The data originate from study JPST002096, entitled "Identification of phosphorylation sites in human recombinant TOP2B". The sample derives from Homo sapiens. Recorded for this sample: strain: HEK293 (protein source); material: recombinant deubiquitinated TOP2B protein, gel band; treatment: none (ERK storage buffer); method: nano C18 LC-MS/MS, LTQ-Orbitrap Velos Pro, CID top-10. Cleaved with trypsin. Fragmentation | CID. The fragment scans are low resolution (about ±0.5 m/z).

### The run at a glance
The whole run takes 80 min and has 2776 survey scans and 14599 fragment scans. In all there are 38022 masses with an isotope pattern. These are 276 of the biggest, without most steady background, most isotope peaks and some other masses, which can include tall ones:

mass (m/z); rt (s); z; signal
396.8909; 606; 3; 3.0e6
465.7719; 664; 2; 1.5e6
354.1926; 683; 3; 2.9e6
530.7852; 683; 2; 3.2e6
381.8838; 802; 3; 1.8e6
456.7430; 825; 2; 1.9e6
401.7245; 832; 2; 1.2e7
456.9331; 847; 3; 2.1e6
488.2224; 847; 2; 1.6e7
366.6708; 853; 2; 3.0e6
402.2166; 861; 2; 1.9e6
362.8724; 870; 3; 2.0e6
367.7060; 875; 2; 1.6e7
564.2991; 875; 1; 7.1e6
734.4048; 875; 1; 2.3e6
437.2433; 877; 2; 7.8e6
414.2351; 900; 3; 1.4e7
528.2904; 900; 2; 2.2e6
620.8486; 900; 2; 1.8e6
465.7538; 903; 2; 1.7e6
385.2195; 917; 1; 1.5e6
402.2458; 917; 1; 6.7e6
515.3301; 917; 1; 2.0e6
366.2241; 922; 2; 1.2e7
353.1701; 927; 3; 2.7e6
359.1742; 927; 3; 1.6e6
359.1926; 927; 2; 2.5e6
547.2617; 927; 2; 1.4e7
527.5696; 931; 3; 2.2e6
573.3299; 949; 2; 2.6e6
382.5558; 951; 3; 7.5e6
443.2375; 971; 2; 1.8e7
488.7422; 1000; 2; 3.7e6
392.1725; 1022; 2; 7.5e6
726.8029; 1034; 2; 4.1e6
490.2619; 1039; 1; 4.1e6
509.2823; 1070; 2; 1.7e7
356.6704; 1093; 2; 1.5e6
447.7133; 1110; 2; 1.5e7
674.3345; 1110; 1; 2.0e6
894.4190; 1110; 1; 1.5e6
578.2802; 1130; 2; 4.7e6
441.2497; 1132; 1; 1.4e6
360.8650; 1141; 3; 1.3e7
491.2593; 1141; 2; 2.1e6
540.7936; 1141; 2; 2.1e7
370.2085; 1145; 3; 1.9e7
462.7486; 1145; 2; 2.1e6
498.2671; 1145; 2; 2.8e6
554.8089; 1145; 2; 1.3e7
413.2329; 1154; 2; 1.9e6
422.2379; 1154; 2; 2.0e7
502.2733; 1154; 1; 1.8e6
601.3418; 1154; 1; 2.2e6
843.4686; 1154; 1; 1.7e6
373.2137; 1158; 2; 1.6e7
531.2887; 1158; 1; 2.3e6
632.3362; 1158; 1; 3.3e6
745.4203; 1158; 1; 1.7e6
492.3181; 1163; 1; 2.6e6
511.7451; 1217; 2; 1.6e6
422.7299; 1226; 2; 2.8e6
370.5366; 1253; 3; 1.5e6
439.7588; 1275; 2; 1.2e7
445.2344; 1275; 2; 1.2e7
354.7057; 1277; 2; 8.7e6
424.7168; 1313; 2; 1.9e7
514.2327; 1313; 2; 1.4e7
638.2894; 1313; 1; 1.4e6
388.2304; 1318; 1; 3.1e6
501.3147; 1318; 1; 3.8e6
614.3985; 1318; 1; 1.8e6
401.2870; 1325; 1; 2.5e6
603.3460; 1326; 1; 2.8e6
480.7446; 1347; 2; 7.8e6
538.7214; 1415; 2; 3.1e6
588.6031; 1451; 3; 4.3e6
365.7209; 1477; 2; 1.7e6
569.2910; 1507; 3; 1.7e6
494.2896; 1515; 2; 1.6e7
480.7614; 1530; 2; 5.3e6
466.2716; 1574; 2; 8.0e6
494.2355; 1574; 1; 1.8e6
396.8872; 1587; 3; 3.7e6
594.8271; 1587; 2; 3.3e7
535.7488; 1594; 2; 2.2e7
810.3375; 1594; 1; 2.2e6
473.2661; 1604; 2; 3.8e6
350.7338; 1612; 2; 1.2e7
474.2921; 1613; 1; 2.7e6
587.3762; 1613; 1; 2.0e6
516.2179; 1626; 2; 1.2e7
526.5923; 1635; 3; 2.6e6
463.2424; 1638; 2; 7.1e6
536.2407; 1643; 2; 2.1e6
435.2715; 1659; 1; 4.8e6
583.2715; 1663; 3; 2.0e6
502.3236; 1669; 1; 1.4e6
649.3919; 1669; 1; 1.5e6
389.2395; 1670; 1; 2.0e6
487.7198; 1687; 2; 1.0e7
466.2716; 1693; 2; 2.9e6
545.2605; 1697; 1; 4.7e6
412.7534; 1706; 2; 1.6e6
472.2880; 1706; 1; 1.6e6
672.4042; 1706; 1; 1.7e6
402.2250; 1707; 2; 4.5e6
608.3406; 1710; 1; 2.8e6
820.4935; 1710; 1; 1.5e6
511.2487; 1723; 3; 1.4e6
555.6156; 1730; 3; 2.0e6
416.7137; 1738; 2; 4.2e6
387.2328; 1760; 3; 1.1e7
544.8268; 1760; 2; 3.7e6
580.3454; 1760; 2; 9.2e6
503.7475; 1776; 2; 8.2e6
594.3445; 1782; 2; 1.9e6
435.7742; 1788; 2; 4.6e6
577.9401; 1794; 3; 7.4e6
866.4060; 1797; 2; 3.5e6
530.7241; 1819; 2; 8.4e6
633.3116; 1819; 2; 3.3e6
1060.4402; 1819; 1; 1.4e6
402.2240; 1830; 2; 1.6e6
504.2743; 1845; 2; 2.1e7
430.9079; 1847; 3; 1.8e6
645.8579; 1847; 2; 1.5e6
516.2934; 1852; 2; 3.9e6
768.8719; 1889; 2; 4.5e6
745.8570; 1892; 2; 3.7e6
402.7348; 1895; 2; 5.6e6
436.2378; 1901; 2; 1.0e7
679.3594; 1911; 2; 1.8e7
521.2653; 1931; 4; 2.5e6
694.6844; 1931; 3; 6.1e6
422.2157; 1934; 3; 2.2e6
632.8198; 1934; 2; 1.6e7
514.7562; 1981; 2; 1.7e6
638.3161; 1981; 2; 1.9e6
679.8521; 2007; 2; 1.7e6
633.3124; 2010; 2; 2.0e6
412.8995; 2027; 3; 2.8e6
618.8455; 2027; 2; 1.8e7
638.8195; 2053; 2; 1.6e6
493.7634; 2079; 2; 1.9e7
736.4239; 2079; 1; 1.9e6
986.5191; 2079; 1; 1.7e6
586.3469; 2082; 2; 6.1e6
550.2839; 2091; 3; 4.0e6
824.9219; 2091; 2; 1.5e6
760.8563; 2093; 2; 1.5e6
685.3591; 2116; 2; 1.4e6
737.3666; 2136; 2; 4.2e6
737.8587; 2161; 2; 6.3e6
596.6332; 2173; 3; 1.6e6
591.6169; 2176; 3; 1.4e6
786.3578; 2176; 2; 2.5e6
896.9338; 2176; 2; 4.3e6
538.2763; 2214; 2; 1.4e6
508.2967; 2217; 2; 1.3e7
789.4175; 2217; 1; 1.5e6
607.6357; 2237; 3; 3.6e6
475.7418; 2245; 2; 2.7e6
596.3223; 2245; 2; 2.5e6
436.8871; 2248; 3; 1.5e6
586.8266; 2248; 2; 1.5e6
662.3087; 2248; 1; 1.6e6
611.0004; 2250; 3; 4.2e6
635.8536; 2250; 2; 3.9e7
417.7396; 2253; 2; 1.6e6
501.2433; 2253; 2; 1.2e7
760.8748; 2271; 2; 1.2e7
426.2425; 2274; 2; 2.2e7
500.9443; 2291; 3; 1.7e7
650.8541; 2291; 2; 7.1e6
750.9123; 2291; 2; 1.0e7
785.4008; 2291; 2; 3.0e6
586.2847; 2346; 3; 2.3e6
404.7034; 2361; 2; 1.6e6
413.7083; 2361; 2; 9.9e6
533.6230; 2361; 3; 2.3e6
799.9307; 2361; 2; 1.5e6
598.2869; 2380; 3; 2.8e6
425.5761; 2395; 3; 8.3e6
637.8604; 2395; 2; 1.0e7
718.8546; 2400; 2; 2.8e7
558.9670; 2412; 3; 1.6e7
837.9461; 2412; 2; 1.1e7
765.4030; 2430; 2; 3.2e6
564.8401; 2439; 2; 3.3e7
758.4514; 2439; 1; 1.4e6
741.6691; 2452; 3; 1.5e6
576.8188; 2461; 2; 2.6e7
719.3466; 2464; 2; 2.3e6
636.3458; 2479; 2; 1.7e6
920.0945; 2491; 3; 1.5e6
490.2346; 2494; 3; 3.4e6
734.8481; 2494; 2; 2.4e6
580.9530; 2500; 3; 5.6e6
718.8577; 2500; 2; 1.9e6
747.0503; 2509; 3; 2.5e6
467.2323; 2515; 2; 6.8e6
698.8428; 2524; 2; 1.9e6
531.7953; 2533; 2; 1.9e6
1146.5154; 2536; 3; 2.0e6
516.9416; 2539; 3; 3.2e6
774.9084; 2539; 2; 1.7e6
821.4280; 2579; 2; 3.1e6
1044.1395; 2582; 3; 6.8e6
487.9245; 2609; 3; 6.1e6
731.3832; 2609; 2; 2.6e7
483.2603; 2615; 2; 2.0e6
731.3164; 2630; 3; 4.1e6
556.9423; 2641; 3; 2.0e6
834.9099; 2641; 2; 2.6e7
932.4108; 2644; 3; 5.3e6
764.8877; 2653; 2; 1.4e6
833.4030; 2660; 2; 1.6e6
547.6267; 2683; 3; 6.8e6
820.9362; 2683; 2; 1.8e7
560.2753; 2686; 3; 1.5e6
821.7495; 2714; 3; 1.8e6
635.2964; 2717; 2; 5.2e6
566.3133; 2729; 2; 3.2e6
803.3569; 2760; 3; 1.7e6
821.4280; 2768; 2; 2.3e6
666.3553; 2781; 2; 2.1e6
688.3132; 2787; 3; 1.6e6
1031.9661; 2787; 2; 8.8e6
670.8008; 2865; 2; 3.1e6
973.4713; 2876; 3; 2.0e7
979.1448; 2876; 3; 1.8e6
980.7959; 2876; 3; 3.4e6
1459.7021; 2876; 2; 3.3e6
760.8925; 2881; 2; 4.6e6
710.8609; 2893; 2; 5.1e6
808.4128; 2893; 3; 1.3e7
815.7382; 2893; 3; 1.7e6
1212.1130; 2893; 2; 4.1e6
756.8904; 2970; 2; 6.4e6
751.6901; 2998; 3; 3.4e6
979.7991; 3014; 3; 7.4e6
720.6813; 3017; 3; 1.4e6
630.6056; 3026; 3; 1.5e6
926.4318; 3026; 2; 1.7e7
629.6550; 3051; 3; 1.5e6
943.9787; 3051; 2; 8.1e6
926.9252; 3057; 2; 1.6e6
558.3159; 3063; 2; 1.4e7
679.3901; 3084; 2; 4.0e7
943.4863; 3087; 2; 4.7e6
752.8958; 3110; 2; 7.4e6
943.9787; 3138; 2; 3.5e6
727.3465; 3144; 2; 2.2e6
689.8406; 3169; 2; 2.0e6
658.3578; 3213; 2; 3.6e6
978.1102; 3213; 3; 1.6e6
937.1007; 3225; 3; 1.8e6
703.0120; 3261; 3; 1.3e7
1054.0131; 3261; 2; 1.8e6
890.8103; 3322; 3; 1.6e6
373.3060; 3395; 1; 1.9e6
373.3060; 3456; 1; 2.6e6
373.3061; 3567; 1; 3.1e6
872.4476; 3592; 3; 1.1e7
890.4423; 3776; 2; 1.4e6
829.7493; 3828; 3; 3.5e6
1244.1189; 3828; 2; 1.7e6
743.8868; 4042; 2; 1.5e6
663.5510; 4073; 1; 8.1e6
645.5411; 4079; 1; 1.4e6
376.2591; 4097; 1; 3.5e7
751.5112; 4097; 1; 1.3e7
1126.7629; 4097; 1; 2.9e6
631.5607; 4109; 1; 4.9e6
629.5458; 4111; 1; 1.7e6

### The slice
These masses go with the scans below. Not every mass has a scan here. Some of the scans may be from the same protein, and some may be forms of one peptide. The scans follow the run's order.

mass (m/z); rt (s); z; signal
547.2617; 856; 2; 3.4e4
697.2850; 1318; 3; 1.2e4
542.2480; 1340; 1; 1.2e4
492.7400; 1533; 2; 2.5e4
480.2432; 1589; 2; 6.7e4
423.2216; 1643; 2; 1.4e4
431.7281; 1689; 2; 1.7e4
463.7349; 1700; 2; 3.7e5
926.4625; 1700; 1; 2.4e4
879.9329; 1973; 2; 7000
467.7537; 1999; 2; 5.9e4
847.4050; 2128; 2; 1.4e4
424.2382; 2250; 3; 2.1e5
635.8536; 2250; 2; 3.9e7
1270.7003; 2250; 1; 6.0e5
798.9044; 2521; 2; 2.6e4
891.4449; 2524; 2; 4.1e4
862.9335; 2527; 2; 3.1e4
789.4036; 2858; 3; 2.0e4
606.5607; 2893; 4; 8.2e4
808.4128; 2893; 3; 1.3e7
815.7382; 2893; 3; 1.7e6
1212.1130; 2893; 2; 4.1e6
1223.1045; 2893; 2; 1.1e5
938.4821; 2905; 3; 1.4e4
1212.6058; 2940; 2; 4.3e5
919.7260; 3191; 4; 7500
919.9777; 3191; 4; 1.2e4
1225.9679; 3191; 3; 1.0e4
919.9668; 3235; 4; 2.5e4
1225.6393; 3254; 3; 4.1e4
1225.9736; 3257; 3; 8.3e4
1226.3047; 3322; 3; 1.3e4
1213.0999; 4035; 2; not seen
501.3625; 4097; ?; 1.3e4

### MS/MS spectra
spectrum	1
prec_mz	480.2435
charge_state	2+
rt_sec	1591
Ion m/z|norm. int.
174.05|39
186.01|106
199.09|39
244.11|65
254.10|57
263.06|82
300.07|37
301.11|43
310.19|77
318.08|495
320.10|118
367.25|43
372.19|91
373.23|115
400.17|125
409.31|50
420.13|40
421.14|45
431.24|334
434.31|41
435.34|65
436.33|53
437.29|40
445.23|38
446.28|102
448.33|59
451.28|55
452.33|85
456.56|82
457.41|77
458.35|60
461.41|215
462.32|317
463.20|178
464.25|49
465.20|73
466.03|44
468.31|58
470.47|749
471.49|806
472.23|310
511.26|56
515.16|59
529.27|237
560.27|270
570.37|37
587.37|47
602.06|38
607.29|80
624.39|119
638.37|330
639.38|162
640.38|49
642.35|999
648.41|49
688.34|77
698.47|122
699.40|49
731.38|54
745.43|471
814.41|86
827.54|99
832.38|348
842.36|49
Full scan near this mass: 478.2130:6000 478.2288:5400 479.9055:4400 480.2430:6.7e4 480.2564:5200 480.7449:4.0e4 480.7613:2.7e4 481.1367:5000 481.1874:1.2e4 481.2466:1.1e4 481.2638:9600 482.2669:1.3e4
Labelled peaks:
ion	m/z
y3 +GQN	318.08
y4 +L	431.24
y5 +E	560.27
y6 +Q	688.34
b4	400.17
b5 +E	529.27
b6 +L	642.35
b7 +G	699.40
b8 +Q	827.54
y3-H2O	300.07
y3-NH3	301.11
b3-H2O	254.10
b5-H2O	511.26
b6-H2O	624.39
a4	372.19
parent-H2O++	471.49
parent-NH3++	472.23
Top hit: GTIQELGQN
Estimated probability: 99%
Runners-up: none

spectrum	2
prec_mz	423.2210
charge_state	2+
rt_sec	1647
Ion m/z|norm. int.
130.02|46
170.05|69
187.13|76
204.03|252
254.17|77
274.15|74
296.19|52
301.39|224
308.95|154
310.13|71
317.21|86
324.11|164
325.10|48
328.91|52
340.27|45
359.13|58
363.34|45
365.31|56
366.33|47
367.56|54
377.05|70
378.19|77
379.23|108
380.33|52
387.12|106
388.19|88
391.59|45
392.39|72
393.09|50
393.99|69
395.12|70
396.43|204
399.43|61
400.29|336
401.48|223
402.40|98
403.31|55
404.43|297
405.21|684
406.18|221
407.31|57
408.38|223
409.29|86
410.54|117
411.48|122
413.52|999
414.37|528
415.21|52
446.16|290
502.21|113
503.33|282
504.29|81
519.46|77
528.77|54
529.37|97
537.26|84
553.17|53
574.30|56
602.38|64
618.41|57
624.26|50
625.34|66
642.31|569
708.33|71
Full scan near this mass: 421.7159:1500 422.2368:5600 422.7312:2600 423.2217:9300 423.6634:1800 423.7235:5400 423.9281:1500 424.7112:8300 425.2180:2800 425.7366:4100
Relative to scan 1, this peptide measures about 114.04 Da lighter. The peaks in common include that scan's b4, b5 and b6. Moved by the same mass: that scan's y3 to 204.03 (y2 here), y4 to 317.21 (y3 here), y5 to 446.16 (y4 here), y6 to 574.30 (y5 here).
Labelled peaks:
ion	m/z
y2 +GQ	204.03
y3 +L	317.21
y4 +E	446.16
y5 +Q	574.30
b4	400.29
b5 +E	529.37
b6 +L	642.31
y1-NH3	130.02
y2-NH3	187.13
b3-H2O	254.17
b6-H2O	624.26
b6-NH3	625.34
Top hit: GTIQELGQ
Estimated probability: 95%
Runners-up: none

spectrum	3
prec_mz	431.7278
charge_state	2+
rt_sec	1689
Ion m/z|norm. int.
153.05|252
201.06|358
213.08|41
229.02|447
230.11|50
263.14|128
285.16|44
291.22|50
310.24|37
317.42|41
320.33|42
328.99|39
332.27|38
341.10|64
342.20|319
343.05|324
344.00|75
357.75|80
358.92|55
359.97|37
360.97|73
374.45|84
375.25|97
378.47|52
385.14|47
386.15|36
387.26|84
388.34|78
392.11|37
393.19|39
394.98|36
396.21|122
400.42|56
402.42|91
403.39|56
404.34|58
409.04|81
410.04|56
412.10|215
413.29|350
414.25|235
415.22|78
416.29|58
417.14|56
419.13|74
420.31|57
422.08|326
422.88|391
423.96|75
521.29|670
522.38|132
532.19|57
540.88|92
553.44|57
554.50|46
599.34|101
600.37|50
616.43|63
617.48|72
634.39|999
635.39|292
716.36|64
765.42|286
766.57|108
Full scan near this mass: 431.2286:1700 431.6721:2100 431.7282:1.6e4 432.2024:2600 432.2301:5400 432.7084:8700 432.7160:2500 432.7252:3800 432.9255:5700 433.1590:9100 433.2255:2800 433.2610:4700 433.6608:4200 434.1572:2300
Labelled peaks:
ion	m/z
y2 +YK	310.24
y4 +PN	521.29
y5 +L	634.39
y6 +M	765.42
b2 +PM	229.02
b3 +L	342.20
b5 +PN	553.44
b6 +Y	716.36
a2	201.06
parent-H2O++	422.88
y4 iso1	522.38
y5 iso1	635.39
y6 iso1	766.57
Top hit: PMLPNYK
Estimated probability: 99%
Runners-up: none

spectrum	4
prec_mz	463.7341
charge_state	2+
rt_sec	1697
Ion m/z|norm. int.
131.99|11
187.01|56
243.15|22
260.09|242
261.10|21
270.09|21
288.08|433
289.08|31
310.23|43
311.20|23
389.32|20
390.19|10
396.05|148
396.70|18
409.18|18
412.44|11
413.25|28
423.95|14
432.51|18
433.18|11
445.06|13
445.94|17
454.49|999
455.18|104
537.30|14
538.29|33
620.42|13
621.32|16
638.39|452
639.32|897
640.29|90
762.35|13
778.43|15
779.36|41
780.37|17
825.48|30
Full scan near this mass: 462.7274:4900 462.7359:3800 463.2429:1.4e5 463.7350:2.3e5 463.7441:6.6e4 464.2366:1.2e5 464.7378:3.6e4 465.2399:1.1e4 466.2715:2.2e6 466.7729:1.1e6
Labelled peaks:
ion	m/z
y2 +YK	310.23
y4 +Q[Deamidated]V	538.29
y5 +T	639.32
y6 +W	825.48
y6++	413.25
b2 +TW	288.08
b2-H2O	270.09
a2	260.09
parent-H2O++	454.49
y5 iso1	640.29
Top hit: TWTQ[Deamidated]VYK
Estimated probability: 85%
Runners-up: none

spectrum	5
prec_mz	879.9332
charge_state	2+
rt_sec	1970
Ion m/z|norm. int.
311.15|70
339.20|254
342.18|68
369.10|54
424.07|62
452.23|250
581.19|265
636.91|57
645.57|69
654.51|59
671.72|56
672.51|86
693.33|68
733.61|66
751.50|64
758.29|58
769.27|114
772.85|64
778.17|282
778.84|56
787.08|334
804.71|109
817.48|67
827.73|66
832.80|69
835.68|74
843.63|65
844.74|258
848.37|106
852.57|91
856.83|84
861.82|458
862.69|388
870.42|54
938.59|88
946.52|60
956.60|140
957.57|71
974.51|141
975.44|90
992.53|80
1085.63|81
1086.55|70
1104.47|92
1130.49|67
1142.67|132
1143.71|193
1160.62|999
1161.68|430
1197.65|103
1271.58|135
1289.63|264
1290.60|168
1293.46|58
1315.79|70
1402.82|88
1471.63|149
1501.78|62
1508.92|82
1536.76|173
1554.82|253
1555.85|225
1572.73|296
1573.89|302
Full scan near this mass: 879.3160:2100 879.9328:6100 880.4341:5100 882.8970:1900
Labelled peaks:
ion	m/z
y11	1160.62
y12 +E	1289.63
y12++	645.57
y13 +L	1402.82
y14 +V	1501.78
y14++	751.50
b8	956.60
b13	1471.63
b14 +T	1572.73
b14++	787.08
y12-H2O	1271.58
b3-H2O	339.20
b4-H2O	452.23
b14-H2O	1554.82
b5-H2O or y11++	581.19
b8 iso1	957.57
y11 iso1	1161.68
y12 iso1	1290.60
b14-H2O iso1	1555.85
b14 iso1	1573.89
Top hit: EQVLEPM[Oxidation]LNGTDKTPA
Estimated probability: 99%
Runners-up: none

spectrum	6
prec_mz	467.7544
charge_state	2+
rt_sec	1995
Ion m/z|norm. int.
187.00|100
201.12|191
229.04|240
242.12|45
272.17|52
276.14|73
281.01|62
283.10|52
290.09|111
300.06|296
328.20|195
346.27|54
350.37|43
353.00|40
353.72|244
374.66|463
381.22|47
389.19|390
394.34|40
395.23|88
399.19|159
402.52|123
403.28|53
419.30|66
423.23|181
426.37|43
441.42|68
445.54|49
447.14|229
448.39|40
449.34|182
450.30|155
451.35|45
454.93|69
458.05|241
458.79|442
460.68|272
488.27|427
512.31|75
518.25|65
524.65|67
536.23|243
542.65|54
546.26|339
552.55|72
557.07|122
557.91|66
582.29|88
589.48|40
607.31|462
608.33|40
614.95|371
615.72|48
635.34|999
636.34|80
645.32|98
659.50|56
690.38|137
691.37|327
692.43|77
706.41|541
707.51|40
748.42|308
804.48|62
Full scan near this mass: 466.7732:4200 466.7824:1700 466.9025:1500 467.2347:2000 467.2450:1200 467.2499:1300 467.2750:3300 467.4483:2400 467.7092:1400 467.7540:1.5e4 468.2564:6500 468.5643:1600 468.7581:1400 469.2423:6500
Labelled peaks:
ion	m/z
y2 +DR	290.09
y3 +V	389.19
y4 +V	488.27
y5 +F	635.34
y6 +I	748.42
y6++	374.66
b2 +GE	187.00
b3 +I	300.06
b4 +F	447.14
b5 +V	546.26
b6 +V	645.32
a5	518.25
parent-H2O++	458.79
y5 iso1	636.34
Top hit: GEIFVVDR
Estimated probability: 90%
Runners-up: DIVALM[Oxidation]TR, probability 5%

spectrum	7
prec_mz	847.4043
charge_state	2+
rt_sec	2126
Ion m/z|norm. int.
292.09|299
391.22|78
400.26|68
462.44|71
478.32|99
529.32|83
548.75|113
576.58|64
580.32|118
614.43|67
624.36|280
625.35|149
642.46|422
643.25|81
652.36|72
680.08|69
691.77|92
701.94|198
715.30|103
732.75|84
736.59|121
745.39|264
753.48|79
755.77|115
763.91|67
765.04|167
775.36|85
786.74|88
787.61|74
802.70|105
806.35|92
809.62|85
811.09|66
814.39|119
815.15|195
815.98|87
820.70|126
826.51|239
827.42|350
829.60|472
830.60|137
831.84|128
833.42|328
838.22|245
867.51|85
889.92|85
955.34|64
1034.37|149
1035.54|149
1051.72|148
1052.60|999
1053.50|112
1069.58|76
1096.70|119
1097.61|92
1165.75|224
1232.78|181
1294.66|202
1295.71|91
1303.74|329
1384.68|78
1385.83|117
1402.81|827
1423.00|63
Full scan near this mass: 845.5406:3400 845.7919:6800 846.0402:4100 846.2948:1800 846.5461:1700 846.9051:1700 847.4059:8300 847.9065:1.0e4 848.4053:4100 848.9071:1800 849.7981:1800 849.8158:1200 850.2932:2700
Relative to scan 1, the neutral mass is about 734.32 Da heavier. Recurring here: scan 1's b4, b5, b6 and b8. Moved by the same mass: that scan's y3 to 1052.60 (y10 here), y4 to 1165.75 (y11 here), y5 to 1294.66 (y12 here).
Labelled peaks:
ion	m/z
y3 +SGE	292.09
y4 +V	391.22
y5 +A	462.44
y7 +QY	753.48
y8 +N	867.51
y10 +GQ	1052.60
y11 +L	1165.75
y12 +E	1294.66
b4	400.26
b5 +E	529.32
b6 +L	642.46
b8 +GQ	827.42
b10 +NQ	1069.58
b11 +Y	1232.78
b12 +A	1303.74
b13 +V	1402.81
y10-NH3	1035.54
b6-H2O	624.36
b13-H2O	1384.68
b13-NH3	1385.83
a6	614.43
y10 iso1	1053.50
y12 iso1	1295.71
Top hit: GTIQELGQNQYAVSGE
Estimated probability: 99%
Runners-up: none

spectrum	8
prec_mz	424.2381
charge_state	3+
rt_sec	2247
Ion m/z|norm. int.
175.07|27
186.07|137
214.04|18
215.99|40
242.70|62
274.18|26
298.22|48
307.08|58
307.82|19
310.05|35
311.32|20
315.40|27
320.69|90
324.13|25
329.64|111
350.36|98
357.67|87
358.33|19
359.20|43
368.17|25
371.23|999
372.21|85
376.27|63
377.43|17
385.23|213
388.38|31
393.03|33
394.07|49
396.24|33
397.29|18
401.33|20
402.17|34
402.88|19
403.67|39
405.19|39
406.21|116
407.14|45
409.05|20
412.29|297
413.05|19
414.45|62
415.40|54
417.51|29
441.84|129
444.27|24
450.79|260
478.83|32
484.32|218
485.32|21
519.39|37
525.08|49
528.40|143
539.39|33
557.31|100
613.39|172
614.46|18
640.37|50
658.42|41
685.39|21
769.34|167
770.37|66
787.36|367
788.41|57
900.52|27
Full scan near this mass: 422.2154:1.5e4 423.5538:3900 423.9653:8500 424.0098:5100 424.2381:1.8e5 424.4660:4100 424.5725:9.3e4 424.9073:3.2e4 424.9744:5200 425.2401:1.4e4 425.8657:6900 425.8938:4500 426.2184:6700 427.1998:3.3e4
Labelled peaks:
ion	m/z
y1 +R	175.07
y2 +V	274.18
y3 +P	371.23
y3++	186.07
y4 +L	484.32
y4++	242.70
y5 +E	613.39
y6++ +T	357.67
y7++ +I	414.45
y8++ +E	478.83
y9++ +V	528.40
b4	444.27
b5 +I	557.31
b6 +T	658.42
b6++	329.64
b7 +E	787.36
b8 +L	900.52
b8++	450.79
b6-H2O	640.37
b6-H2O++	320.69
b7-H2O	769.34
b7-H2O++	385.23
b8-H2O++	441.84
y3 iso1	372.21
y4 iso1	485.32
y5 iso1	614.46
b7 iso1	788.41
Top hit: NTVEITELPVR
Estimated probability: 99%
Runners-up: none

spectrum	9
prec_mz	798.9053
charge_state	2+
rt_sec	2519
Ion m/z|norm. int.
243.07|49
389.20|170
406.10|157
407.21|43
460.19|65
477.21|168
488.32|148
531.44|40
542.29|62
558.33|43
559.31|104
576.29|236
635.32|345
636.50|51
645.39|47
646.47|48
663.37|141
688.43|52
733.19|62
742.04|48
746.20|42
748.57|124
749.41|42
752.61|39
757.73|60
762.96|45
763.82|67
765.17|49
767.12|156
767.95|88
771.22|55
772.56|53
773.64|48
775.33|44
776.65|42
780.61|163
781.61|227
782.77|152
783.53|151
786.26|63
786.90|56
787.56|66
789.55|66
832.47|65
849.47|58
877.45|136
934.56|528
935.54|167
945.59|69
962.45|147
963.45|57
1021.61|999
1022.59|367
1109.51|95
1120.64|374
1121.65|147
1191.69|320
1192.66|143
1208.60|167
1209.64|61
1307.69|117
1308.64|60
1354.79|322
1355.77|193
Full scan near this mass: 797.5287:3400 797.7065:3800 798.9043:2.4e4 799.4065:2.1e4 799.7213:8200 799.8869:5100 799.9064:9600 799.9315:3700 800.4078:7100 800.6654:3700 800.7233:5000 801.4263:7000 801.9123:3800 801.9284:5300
Against scan 6, this peptide measures about 662.30 Da heavier. Recurring here: scan 6's y4, y5 and y6. Shifted by that mass: that scan's b2 to 849.47 (b8 here), b3 to 962.45 (b9 here), b4 to 1109.51 (b10 here), b5 to 1208.60 (b11 here), b6 to 1307.69 (b12 here).
Labelled peaks:
ion	m/z
y4	488.32
y5 +F	635.32
y6 +I	748.57
y7 +E	877.45
y8 +G	934.56
y9 +S	1021.61
y10 +V	1120.64
y11 +A	1191.69
y12 +Y	1354.79
y13++ +Q	742.04
b2 +NQ	243.07
b3 +Y	406.10
b4 +A	477.21
b5 +V	576.29
b6 +S	663.37
b8 +GE	849.47
b9 +I	962.45
b10 +F	1109.51
b11 +V	1208.60
b12 +V	1307.69
b4-NH3	460.19
b5-H2O	558.33
b5-NH3	559.31
b6-H2O	645.39
b8-NH3	832.47
b9-NH3	945.59
y3 or b3-NH3	389.20
b3 iso1	407.21
y5 iso1	636.50
y6 iso1	749.41
y8 iso1	935.54
b9 iso1	963.45
y9 iso1	1022.59
y10 iso1	1121.65
y11 iso1	1192.66
b11 iso1	1209.64
b12 iso1	1308.64
y12 iso1	1355.77
Top hit: NQYAVSGEIFVVDR
Estimated probability: 99%
Runners-up: none

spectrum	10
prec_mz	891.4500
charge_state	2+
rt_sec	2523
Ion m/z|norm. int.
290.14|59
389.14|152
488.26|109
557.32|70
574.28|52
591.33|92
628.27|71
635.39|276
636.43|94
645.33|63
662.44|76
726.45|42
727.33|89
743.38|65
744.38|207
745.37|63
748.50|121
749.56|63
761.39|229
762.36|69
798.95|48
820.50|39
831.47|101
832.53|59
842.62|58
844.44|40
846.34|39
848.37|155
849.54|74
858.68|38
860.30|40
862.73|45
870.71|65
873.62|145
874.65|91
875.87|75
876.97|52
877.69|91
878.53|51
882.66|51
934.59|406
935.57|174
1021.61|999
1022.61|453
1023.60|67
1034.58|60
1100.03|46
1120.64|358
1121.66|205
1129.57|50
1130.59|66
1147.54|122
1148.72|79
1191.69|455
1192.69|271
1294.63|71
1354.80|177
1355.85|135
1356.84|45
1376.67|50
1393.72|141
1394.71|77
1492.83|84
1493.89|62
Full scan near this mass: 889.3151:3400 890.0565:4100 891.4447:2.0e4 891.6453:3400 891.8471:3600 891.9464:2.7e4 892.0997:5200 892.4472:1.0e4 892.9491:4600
Compared with scan 9, this peptide measures about 185.09 Da heavier. Shared peaks include scan 9's y5, y6, y7, y8, y9, y10, y11 and y12. Shifted by that mass: scan 9's b3 to 591.33 (b5 here), b4 to 662.44 (b6 here), b5 to 761.39 (b7 here), b6 to 848.37 (b8 here), b8 to 1034.58 (b10 here).
Labelled peaks:
ion	m/z
y2 +DR	290.14
y3 +V	389.14
y4 +V	488.26
y5 +F	635.39
y6 +I	748.50
y7 +E	877.69
y8 +G	934.59
y9 +S	1021.61
y10 +V	1120.64
y11 +A	1191.69
y12 +Y	1354.80
y14++ +NQ	798.95
b5	591.33
b6 +A	662.44
b7 +V	761.39
b8 +S	848.37
b10 +GE	1034.58
b11 +I	1147.54
b12 +F	1294.63
b13 +V	1393.72
b14 +V	1492.83
b5-NH3	574.28
b6-NH3	645.33
b7-H2O	743.38
b7-NH3	744.38
b8-NH3	831.47
b11-H2O	1129.57
b11-NH3	1130.59
b13-NH3	1376.67
a8	820.50
parent-H2O++	882.66
y5 iso1	636.43
b7-NH3 iso1	745.37
y6 iso1	749.56
b7 iso1	762.36
b8-NH3 iso1	832.53
b8 iso1	849.54
y7 iso1	878.53
y8 iso1	935.57
y9 iso1	1022.61
y10 iso1	1121.66
b11 iso1	1148.72
y11 iso1	1192.69
y12 iso1	1355.85
b13 iso1	1394.71
b14 iso1	1493.89
Top hit: GQNQYAVSGEIFVVDR
Estimated probability: 99%
Runners-up: none

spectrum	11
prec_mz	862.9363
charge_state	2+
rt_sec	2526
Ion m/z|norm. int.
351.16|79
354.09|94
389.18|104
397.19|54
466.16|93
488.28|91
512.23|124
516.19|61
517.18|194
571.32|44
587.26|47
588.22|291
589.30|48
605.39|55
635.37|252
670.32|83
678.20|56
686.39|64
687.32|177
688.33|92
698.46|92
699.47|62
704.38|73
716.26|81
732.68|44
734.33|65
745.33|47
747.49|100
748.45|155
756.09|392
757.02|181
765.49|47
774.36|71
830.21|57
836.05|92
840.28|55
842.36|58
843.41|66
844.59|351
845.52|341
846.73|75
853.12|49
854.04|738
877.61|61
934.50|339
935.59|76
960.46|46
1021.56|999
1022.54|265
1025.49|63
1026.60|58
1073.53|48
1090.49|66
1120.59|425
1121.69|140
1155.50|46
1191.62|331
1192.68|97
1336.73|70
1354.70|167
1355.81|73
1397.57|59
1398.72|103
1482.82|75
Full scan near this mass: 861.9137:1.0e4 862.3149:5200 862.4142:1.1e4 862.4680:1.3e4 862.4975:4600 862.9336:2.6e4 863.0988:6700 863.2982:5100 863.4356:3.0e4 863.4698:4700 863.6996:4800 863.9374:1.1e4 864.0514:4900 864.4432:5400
Relative to scan 10, this peptide measures about 57.03 Da lighter. Recurring here: scan 10's y5, y6, y7, y8, y9, y10, y11 and y12. Moved by the same mass: scan 10's b6 to 605.39 (b5 here), b7 to 704.38 (b6 here), b11 to 1090.49 (b10 here).
Labelled peaks:
ion	m/z
y3 +VDR	389.18
y4 +V	488.28
y5 +F	635.37
y6 +I	748.45
y7 +E	877.61
y8 +G	934.50
y9 +S	1021.56
y10 +V	1120.59
y11 +A	1191.62
y12 +Y	1354.70
y13 +Q	1482.82
b5	605.39
b6 +V	704.38
b10	1090.49
b3-NH3	354.09
b4-H2O	516.19
b4-NH3	517.18
b5-H2O	587.26
b5-NH3	588.22
b6-H2O	686.39
b6-NH3	687.32
b7-NH3	774.36
b9-NH3	960.46
b10-NH3	1073.53
parent-H2O++	854.04
b5-NH3 iso1	589.30
b6-NH3 iso1	688.33
y8 iso1	935.59
y9 iso1	1022.54
y10 iso1	1121.69
y11 iso1	1192.68
y12 iso1	1355.81
Top hit: QNQYAVSGEIFVVDR
Estimated probability: 99%
Runners-up: none

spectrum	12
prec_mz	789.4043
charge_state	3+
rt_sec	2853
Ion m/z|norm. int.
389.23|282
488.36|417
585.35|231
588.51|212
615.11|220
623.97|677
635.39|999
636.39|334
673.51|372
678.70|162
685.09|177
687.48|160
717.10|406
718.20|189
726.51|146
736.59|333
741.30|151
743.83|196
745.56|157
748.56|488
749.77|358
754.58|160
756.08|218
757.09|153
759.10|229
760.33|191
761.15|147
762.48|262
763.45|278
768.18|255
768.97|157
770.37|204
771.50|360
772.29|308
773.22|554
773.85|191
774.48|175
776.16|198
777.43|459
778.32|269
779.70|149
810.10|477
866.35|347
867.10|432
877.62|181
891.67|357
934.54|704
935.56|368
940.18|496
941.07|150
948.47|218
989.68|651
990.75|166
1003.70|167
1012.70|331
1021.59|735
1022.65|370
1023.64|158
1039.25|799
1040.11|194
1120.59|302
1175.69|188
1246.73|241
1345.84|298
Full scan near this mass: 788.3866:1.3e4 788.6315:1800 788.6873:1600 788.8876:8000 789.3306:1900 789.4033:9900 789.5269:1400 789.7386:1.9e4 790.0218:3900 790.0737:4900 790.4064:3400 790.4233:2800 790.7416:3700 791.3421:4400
Compared with scan 10, the neutral mass is about 584.31 Da heavier. Recurring here: scan 10's y3, y4, y5, y6, y7, y8, y9 and y10. Shifted by that mass: scan 10's b5 to 1175.69 (b10 here), b6 to 1246.73 (b11 here), b7 to 1345.84 (b12 here).
Labelled peaks:
ion	m/z
y3 +VDR	389.23
y4 +V	488.36
y5 +F	635.39
y6 +I	748.56
y7 +E	877.62
y8 +G	934.54
y9 +S	1021.59
y10 +V	1120.59
y16++	891.67
y17++ +L	948.47
y18++ +E	1012.70
b5	585.35
b7 +GQ	770.37
b10 +NQY	1175.69
b10++	588.51
b11 +A	1246.73
b11++	623.97
b12 +V	1345.84
b12++	673.51
b13++ +S	717.10
b14++ +G	745.56
b15++ +E	810.10
b16++ +I	866.35
b17++ +F	940.18
b18++ +V	989.68
b19++ +V	1039.25
b14-H2O++	736.59
y18-H2O++ or y9-H2O	1003.70
y5 iso1	636.39
y8 iso1	935.56
y9 iso1	1022.65
Top hit: TIQELGQNQYAVSGEIFVVDR
Estimated probability: 99%
Runners-up: none

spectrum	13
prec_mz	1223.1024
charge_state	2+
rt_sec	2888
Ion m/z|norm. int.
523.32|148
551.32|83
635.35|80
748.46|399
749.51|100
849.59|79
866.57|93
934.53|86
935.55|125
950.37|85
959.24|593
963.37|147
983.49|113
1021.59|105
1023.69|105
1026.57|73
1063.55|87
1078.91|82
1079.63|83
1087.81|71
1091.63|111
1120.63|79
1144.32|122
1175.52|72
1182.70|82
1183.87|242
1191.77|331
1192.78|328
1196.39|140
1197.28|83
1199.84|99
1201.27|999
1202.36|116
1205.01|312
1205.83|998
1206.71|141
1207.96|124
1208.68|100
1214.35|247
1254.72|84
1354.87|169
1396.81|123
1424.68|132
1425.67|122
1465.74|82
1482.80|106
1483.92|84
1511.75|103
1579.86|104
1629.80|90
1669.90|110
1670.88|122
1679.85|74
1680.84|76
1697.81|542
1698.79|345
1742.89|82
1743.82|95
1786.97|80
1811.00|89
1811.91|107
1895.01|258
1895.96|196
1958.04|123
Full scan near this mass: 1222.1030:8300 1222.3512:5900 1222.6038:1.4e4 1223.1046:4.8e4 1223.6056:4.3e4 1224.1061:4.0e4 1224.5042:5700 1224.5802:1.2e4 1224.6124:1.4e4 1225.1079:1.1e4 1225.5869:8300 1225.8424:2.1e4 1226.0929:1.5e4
Against scan 12, the neutral mass is about 79.00 Da heavier. The peaks in common include scan 12's y5, y6, y8, y9 and y10. Shifted by that mass: that scan's b7 to 849.59 (b8 here), b10 to 1254.72 (b11 here), b12 to 1424.68 (b13 here).
Labelled peaks:
ion	m/z
y5	635.35
y6 +I	748.46
y8 +GE	934.53
y9 +S	1021.59
y10 +V	1120.63
y11 +A	1191.77
y12 +Y	1354.87
y13 +Q	1482.80
y17	1895.01
y18++ +E[Cation:Na]	1023.69
y19++ +Q	1087.81
y20++ +I	1144.32
b5	551.32
b8 +LGQ	849.59
b9 +N	963.37
b10 +Q	1091.63
b11 +Y	1254.72
b13 +AV	1424.68
b14 +S	1511.75
b16 +GE	1697.81
b17 +I	1811.00
b18 +F	1958.04
y13-NH3	1465.74
y14-NH3	1579.86
b16-H2O	1679.85
a5	523.32
a9	935.55
a10	1063.55
parent-H2O++	1214.35
y6 iso1	749.51
b13 iso1	1425.67
y13 iso1	1483.92
b16 iso1	1698.79
b17 iso1	1811.91
y17 iso1	1895.96
Top hit: GTIQELGQNQYAVSGEIFVVDR plus a sodium ion in place of a proton (+21.982 Da), site not determined
Estimated probability: 90%
Runners-up: none

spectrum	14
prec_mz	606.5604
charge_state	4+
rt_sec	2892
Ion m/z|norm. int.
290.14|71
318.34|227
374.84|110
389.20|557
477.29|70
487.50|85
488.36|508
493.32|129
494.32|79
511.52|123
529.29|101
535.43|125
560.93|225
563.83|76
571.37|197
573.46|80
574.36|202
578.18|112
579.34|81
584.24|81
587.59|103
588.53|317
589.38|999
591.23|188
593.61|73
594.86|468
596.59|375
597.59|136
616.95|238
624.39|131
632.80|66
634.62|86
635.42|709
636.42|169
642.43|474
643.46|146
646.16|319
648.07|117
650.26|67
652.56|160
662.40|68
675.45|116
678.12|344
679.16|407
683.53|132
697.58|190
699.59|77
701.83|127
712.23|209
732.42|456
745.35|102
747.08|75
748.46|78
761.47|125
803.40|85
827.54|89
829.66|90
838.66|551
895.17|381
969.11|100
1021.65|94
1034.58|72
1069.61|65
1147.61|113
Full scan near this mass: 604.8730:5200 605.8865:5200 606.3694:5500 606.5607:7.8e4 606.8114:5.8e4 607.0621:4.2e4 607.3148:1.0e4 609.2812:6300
Against scan 13, this peptide measures about 21.98 Da lighter. The peaks in common include that scan's y5, y6 and y9. Moved by the same mass: that scan's b5 to 529.29, b8 to 827.54, b10 to 1069.61.
Labelled peaks:
ion	m/z
y2 +DR	290.14
y3 +V	389.20
y4 +V	488.36
y5 +F	635.42
y5++	318.34
y6 +I	748.46
y6++	374.84
y9 +SGE	1021.65
y9++	511.52
y10++ +V	560.93
y11++ +A	596.59
y12++ +Y	678.12
b5	529.29
b6 +L	642.43
b7 +G	699.59
b8 +Q	827.54
b10 +NQ	1069.61
b11++ +Y	616.95
b12++ +A	652.56
b13++ +V	701.83
b14++ +S	745.35
b16++ +GE	838.66
b17++ +I	895.17
b6-H2O	624.39
b16-H2O++	829.66
y5 iso1	636.42
b6 iso1	643.46
Top hit: GTIQELGQNQYAVSGEIFVVDR
Estimated probability: 99%
Runners-up: none

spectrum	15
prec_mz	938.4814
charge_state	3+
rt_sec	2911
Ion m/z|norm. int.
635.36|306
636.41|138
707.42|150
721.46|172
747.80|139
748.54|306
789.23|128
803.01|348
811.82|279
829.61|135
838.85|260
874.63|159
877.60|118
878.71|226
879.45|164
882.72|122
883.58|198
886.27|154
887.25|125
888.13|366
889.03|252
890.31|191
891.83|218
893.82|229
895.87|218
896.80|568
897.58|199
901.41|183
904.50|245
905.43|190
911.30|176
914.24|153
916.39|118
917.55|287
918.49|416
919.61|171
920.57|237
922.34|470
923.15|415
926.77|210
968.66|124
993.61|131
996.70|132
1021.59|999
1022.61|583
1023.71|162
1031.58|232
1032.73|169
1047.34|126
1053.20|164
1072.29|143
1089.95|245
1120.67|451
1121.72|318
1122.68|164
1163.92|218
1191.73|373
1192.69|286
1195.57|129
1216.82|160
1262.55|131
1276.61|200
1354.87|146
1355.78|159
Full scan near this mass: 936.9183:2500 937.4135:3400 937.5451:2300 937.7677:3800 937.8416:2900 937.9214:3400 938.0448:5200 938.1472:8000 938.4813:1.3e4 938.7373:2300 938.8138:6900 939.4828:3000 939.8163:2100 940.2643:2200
Labelled peaks:
ion	m/z
y5	635.36
y6 +I	748.54
y7 +E	877.60
y9 +SG	1021.59
y10 +V	1120.67
y11 +A	1191.73
y23++	1276.61
b8	918.49
b9 +L	1031.58
b16++	896.80
b21++	1163.92
y8-NH3	917.55
b14-H2O++	803.01
b16-H2O++	888.13
y5 iso1	636.41
b8 iso1	919.61
y9 iso1	1022.61
b9 iso1	1032.73
y10 iso1	1121.72
y11 iso1	1192.69
Top hit: NFKGTIQELGQN[Deamidated]QYAVSGEIFVVDR
Estimated probability: 40%
Runners-up: NFKGTIQELGQNQYAVSGEIFVVDR isolated at M+1, probability 30%; NFKGTIQELGQNQ[Deamidated]YAVSGEIFVVDR, probability 10%; NFKGTIQELGQ[Deamidated]NQYAVSGEIFVVDR, probability 5%

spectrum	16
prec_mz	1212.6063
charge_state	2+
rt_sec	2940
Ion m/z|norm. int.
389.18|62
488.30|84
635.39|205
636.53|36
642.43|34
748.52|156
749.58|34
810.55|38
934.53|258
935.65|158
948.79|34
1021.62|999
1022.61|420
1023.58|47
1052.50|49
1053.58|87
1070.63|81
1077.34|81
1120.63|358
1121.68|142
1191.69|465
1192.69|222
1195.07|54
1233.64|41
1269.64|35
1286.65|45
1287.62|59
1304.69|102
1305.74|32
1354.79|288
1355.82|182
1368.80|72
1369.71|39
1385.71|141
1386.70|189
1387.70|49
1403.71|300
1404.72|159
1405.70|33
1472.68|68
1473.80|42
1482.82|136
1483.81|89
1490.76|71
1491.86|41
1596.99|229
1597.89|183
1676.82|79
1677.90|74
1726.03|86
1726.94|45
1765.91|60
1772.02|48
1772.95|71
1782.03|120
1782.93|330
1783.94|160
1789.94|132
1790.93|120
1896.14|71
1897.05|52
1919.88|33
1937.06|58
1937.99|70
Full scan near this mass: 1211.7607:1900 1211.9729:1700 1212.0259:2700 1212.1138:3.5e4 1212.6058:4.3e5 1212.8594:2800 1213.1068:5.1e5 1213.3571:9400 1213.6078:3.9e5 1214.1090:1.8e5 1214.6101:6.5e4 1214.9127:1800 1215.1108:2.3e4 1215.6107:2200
Labelled peaks:
ion	m/z
y3 +VDR	389.18
y4 +V	488.30
y5 +F	635.39
y6 +I	748.52
y8 +GE	934.53
y9 +S	1021.62
y10 +V	1120.63
y11 +A	1191.69
y12 +Y	1354.79
y13 +Q[Deamidated]	1483.81
y14 +N	1597.89
y15 +Q	1726.03
y16 +G	1782.93
y17 +L	1896.14
y17++	948.79
y19++ +QE	1077.34
b6	642.43
b10	1070.63
b11 +Y	1233.64
b12 +A	1304.69
b13 +V	1403.71
b14 +S	1490.76
b16 +GE	1676.82
b17 +I	1789.94
b18 +F	1937.06
y16-NH3	1765.91
b8-NH3	810.55
b10-H2O	1052.50
b10-NH3	1053.58
b12-H2O	1286.65
b12-NH3	1287.62
b13-H2O	1385.71
b13-NH3	1386.70
b14-H2O	1472.68
b17-H2O	1772.02
b17-NH3	1772.95
b18-NH3	1919.88
y5 iso1	636.53
y6 iso1	749.58
y8 iso1	935.65
y9 iso1	1022.61
y10 iso1	1121.68
y11 iso1	1192.69
b12 iso1	1305.74
y12 iso1	1355.82
b13-NH3 iso1	1387.70
b13 iso1	1404.72
b14 iso1	1491.86
b16 iso1	1677.90
y15 iso1	1726.94
y16 iso1	1783.94
b17 iso1	1790.93
y17 iso1	1897.05
b18 iso1	1937.99
Top hit: GTIQELGQNQ[Deamidated]YAVSGEIFVVDR
Estimated probability: 40%
Runners-up: GTIQELGQ[Deamidated]NQYAVSGEIFVVDR, probability 30%; GTIQELGQN[Deamidated]QYAVSGEIFVVDR, probability 25%

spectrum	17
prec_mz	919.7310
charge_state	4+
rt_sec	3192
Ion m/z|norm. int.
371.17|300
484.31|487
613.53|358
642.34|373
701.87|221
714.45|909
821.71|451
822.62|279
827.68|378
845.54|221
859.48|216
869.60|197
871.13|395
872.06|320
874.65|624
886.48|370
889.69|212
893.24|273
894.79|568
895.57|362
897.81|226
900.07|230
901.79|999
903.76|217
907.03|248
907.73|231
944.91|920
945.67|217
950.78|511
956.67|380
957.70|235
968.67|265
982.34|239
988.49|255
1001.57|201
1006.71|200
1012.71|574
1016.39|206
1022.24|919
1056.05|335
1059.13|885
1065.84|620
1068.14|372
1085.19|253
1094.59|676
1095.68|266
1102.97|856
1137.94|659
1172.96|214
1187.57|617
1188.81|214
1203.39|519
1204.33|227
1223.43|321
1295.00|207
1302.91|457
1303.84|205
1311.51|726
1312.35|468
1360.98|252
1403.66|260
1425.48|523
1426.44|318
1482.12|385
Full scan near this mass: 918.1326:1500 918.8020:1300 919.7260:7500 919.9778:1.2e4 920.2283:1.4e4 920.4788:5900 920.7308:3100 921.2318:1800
Compared with scan 14, this peptide measures about 1252.68 Da heavier. Recurring here: that scan's b6. Shifted by that mass, divided by the ion's charge: scan 14's y5++ to 944.91 (y16++ here), y9++ to 1137.94 (y20++ here), y10++ to 1187.57 (y21++ here).
Labelled peaks:
ion	m/z
y3 +PVR	371.17
y4 +L	484.31
y5 +E	613.53
y6 +T	714.45
y7 +I	827.68
y8 +E	956.67
y14++	821.71
y15++ +V	871.13
y16++ +F	944.91
y18++ +EI	1065.84
y19++ +G	1094.59
y20++ +S	1137.94
y21++ +V	1187.57
y25+++	950.78
b6	642.34
b18++	968.67
b22++	1203.39
b24++ +N[Deamidated]T	1311.51
b25++ +V	1360.98
b27++ +EI	1482.12
y19-H2O++	1085.19
y25++ or b26++	1425.48
y8 iso1	957.70
Top hit: GTIQELGQNQYAVSGEIFVVDRN[Deamidated]TVEITELPVR
Estimated probability: 90%
Runners-up: none

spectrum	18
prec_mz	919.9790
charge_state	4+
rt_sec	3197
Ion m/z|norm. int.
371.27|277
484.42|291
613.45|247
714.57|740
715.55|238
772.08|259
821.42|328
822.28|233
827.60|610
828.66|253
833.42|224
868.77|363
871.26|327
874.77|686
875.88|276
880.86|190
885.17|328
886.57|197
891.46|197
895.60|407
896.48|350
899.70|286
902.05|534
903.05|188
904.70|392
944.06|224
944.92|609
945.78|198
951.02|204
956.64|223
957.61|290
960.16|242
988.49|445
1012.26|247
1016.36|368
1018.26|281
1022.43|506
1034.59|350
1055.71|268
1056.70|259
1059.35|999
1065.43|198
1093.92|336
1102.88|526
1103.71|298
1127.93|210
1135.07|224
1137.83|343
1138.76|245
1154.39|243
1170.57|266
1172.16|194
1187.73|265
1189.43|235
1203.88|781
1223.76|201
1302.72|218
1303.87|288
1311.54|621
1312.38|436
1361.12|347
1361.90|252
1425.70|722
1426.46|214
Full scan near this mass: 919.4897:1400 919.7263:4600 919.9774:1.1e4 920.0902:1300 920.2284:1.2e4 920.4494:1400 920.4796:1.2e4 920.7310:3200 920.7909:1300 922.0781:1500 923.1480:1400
Labelled peaks:
ion	m/z
y3 +PVR	371.27
y4 +L	484.42
y5 +E	613.45
y6 +T	714.57
y8 +EI	956.64
y9 +V	1055.71
y13++	772.08
y15++ +VV	871.26
y16++ +F	944.92
y20++	1137.83
b17++	895.60
b22++	1203.88
b24++ +N[Deamidated]T	1311.54
b25++ +V	1361.12
b17-H2O++	886.57
b18-H2O++	960.16
b20-H2O++	1059.35
b24-H2O++	1302.72
y7 or b8	827.60
y25++ or b26++	1425.70
y6 iso1	715.55
Top hit: GTIQELGQN[Deamidated]QYAVSGEIFVVDRN[Deamidated]TVEITELPVR
Estimated probability: 25%
Runners-up: GTIQELGQNQ[Deamidated]YAVSGEIFVVDRN[Deamidated]TVEITELPVR, probability 25%; GTIQELGQNQYAVSGEIFVVDRN[Deamidated]TVEITELPVR isolated at M+1, probability 15%; GTIQ[Deamidated]ELGQNQYAVSGEIFVVDRN[Deamidated]TVEITELPVR, probability 10%

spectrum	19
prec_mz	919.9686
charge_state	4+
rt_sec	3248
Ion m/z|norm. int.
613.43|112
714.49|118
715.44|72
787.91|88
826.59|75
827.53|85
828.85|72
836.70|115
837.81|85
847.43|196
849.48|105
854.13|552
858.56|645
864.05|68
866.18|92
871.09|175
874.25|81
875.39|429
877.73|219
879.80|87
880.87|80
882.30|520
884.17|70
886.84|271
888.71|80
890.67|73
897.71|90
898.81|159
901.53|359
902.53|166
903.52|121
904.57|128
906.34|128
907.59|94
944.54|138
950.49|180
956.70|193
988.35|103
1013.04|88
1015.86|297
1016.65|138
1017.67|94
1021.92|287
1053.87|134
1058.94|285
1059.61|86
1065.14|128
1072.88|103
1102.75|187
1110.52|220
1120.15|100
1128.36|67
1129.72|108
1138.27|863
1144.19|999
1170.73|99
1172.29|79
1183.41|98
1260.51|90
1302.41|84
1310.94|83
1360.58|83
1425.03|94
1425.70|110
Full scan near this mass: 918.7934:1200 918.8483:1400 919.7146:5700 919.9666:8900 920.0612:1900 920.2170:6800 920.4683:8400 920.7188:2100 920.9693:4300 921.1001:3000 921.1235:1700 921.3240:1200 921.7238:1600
Labelled peaks: no ion series assigned
Top hit: not identified

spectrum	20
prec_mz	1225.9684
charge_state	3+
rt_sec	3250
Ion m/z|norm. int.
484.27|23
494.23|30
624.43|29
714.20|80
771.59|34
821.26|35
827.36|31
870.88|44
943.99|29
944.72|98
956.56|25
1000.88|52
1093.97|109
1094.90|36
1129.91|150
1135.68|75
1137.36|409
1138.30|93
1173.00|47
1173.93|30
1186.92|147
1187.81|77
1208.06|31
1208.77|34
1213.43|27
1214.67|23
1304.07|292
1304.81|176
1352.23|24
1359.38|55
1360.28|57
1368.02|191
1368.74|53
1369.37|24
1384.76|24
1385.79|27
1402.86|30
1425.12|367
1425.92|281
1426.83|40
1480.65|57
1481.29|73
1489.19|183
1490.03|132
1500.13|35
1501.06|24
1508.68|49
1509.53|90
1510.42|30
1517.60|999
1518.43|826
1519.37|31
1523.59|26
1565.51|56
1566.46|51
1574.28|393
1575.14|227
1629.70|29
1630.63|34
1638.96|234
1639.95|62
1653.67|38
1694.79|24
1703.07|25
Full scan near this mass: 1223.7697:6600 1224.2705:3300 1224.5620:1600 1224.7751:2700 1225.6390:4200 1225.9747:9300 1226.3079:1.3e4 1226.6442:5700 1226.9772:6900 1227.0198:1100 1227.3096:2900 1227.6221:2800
Labelled peaks:
ion	m/z
y16++	944.72
y20++	1137.36
y27++	1517.60
y28++ +L	1574.28
y29++ +E	1638.96
y30++ +Q	1703.07
b13	1402.86
b30++	1653.67
b12 or y23++	1304.07
y25++ or b26++	1425.12
Top hit: GTIQELGQNQYAVSGEIFVVDRN[Deamidated]TVEITELPVR
Estimated probability: 50%
Runners-up: GTIQELGQN[Deamidated]QYAVSGEIFVVDRNTVEITELPVR, probability 15%; GTIQELGQNQ[Deamidated]YAVSGEIFVVDRNTVEITELPVR, probability 15%

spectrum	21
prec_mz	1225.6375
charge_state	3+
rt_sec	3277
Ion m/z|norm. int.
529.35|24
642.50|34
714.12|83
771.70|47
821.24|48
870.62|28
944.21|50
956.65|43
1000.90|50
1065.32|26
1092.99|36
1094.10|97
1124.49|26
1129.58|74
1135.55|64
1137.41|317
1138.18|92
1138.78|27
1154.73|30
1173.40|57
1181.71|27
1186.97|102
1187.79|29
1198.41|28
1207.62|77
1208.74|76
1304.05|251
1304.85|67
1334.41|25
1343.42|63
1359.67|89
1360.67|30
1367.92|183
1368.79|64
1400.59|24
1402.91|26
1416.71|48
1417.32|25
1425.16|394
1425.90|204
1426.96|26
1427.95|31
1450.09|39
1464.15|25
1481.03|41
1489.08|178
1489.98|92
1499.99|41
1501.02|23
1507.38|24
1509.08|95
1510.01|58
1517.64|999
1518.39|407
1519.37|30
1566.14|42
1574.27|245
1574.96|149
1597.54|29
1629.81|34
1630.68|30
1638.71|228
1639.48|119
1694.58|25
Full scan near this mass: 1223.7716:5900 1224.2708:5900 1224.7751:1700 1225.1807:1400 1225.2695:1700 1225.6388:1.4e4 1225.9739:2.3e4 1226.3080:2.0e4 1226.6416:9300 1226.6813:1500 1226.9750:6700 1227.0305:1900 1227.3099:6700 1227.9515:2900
Relative to scan 17, this peptide measures about 1.00 Da lighter. The peaks in common include scan 17's b6, y8 and y14++.
Labelled peaks:
ion	m/z
y8	956.65
y12++	714.12
y13++ +D	771.70
y14++ +V	821.24
y15++ +V	870.62
y16++ +F	944.21
y17++ +I	1000.90
y18++ +E	1065.32
y20++ +SG	1137.41
y21++ +V	1186.97
y23++ +YA	1304.05
y24++ +Q	1367.92
y26++ +QN	1489.08
y27++ +G	1517.64
y28++ +L	1574.27
y29++ +E	1638.71
b5	529.35
b6 +L	642.50
b13	1402.91
y10-H2O	1138.78
y25++ or b26++	1425.16
Top hit: GTIQELGQNQYAVSGEIFVVDRNTVEITELPVR
Estimated probability: 99%
Runners-up: none

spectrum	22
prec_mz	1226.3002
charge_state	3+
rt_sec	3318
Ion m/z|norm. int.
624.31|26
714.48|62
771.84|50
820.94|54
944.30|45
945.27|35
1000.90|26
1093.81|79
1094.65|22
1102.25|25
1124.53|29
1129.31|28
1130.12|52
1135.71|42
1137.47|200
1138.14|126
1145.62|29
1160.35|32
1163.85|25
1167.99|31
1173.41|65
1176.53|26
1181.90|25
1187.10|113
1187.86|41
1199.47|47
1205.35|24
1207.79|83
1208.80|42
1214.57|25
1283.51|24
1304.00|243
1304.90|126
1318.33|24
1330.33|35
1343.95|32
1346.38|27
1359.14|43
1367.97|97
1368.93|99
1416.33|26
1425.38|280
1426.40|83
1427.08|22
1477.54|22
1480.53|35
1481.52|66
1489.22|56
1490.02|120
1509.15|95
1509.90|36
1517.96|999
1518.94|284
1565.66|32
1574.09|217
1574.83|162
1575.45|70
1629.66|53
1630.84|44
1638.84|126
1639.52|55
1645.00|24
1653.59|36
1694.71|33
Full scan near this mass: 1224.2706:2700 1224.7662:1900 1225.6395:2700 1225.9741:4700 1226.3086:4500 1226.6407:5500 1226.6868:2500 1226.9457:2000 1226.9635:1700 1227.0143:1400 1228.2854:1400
Labelled peaks:
ion	m/z
y6	714.48
y16++	944.30
y17++ +I	1000.90
y19++ +GE	1093.81
y20++ +S	1137.47
y21++ +V	1187.10
y23++ +YA	1304.00
y24++ +Q	1367.97
y26++ +QN[Deamidated]	1489.22
y27++ +G	1517.96
y28++ +L	1574.09
y29++ +E	1638.84
b30++	1653.59
b26++ or y25++	1425.38
y27-H2O++ or y27-NH3++	1509.15
Top hit: GTIQELGQN[Deamidated]QYAVSGEIFVVDRNTVEITELPVR isolated at M+1
Estimated probability: 65%
Runners-up: GTIQELGQNQ[Deamidated]YAVSGEIFVVDRNTVEITELPVR isolated at M+1, probability 15%

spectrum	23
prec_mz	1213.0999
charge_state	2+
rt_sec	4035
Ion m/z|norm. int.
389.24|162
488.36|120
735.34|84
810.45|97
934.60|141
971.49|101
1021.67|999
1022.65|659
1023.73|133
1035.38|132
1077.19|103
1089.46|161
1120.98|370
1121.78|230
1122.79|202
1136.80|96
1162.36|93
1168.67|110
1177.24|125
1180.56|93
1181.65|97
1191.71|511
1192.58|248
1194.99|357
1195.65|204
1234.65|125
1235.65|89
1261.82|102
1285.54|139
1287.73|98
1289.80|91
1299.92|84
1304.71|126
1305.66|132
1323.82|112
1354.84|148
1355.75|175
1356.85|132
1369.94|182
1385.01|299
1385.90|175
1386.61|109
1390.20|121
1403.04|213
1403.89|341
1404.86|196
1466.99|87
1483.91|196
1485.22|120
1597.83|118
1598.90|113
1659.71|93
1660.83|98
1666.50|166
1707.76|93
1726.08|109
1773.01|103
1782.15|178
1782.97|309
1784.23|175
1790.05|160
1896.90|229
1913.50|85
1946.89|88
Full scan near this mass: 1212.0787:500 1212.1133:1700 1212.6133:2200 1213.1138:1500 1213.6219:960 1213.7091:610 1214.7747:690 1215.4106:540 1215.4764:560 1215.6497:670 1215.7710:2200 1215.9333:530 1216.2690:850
Labelled peaks:
ion	m/z
y3 +VDR	389.24
y4 +V	488.36
y8	934.60
y9 +S	1021.67
y10 +V	1120.98
y11 +A	1191.71
y12 +Y	1354.84
y13 +Q[Deamidated]	1483.91
y14 +N	1597.83
y15 +Q	1726.08
y16 +G	1782.97
b11	1234.65
b12 +A	1305.66
b8-H2O	810.45
b12-H2O	1287.73
b17-H2O	1773.01
y9 iso1	1022.65
y10 iso1	1121.78
y11 iso1	1192.58
b11 iso1	1235.65
y14 iso1	1598.90
Top hit: GTIQ[Deamidated]ELGQNQ[Deamidated]YAVSGEIFVVDR
Estimated probability: 40%
Runners-up: GTIQELGQ[Deamidated]NQ[Deamidated]YAVSGEIFVVDR, probability 20%; GTIQELGQN[Deamidated]Q[Deamidated]YAVSGEIFVVDR, probability 15%; GTIQELGQNQ[Deamidated]YAVSGEIFVVDR isolated at M+1, probability 10%

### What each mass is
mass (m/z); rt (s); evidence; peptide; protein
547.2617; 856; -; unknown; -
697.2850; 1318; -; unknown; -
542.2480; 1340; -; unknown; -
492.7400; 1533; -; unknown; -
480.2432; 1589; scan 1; GTIQELGQN; TOP2B
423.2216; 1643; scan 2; GTIQELGQ; TOP2B
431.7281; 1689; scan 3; PMLPNYK; TOP2B
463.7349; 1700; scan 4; TWTQ[Deamidated]VYK; TOP2B
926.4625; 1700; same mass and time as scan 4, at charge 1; TWTQ[Deamidated]VYK; TOP2B
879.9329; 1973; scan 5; EQVLEPM[Oxidation]LNGTDKTPA; TOP2B
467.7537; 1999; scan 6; GEIFVVDR; TOP2B
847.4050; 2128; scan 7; GTIQELGQNQYAVSGE; TOP2B
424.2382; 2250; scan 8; NTVEITELPVR; TOP2B
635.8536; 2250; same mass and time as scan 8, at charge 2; NTVEITELPVR; TOP2B
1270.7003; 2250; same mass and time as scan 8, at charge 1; NTVEITELPVR; TOP2B
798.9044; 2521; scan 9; NQYAVSGEIFVVDR; TOP2B
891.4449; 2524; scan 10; GQNQYAVSGEIFVVDR; TOP2B
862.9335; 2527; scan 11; QNQYAVSGEIFVVDR; TOP2B
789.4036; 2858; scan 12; TIQELGQNQYAVSGEIFVVDR; TOP2B
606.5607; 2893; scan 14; GTIQELGQNQYAVSGEIFVVDR; TOP2B
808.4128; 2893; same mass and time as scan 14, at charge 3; GTIQELGQNQYAVSGEIFVVDR; TOP2B
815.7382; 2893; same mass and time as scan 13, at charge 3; GTIQELGQNQYAVSGEIFVVDR and a sodium ion in place of a proton (+21.982 Da), position not fixed by the fragments; TOP2B
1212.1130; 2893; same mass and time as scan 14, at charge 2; GTIQELGQNQYAVSGEIFVVDR; TOP2B
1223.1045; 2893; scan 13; GTIQELGQNQYAVSGEIFVVDR, carrying a sodium ion in place of a proton (+21.982 Da) at an undetermined site; TOP2B
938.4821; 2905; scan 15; NFKGTIQELGQN[Deamidated]QYAVSGEIFVVDR (uncertain); TOP2B
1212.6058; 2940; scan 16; GTIQELGQNQ[Deamidated]YAVSGEIFVVDR (site uncertain); TOP2B
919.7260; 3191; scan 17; GTIQELGQNQYAVSGEIFVVDRN[Deamidated]TVEITELPVR; TOP2B
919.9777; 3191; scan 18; GTIQELGQN[Deamidated]QYAVSGEIFVVDRN[Deamidated]TVEITELPVR (only a guess); TOP2B, if the peptide is right
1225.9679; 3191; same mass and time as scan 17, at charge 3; GTIQELGQNQYAVSGEIFVVDRN[Deamidated]TVEITELPVR; TOP2B
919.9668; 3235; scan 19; unknown; -
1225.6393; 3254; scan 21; GTIQELGQNQYAVSGEIFVVDRNTVEITELPVR; TOP2B
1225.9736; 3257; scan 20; GTIQELGQNQYAVSGEIFVVDRN[Deamidated]TVEITELPVR (uncertain); TOP2B, if the peptide is right
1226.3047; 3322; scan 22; GTIQELGQN[Deamidated]QYAVSGEIFVVDRNTVEITELPVR isolated at M+1 (uncertain); TOP2B
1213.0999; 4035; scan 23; GTIQ[Deamidated]ELGQNQ[Deamidated]YAVSGEIFVVDR (only a guess); TOP2B, if the peptide is right
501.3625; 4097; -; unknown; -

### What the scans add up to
- Scans 1, 2, 3, 4, 5, 6, 7, 8, 9, 10, 11, 12, 13, 14, 15, 16, 17, 21 and 22: 15 peptides of DNA topoisomerase 2-beta (TOP2B, Q02880). These scans cover residues 908-973 of its 1626 residues. Scans 18, 20 and 23 may belong here too.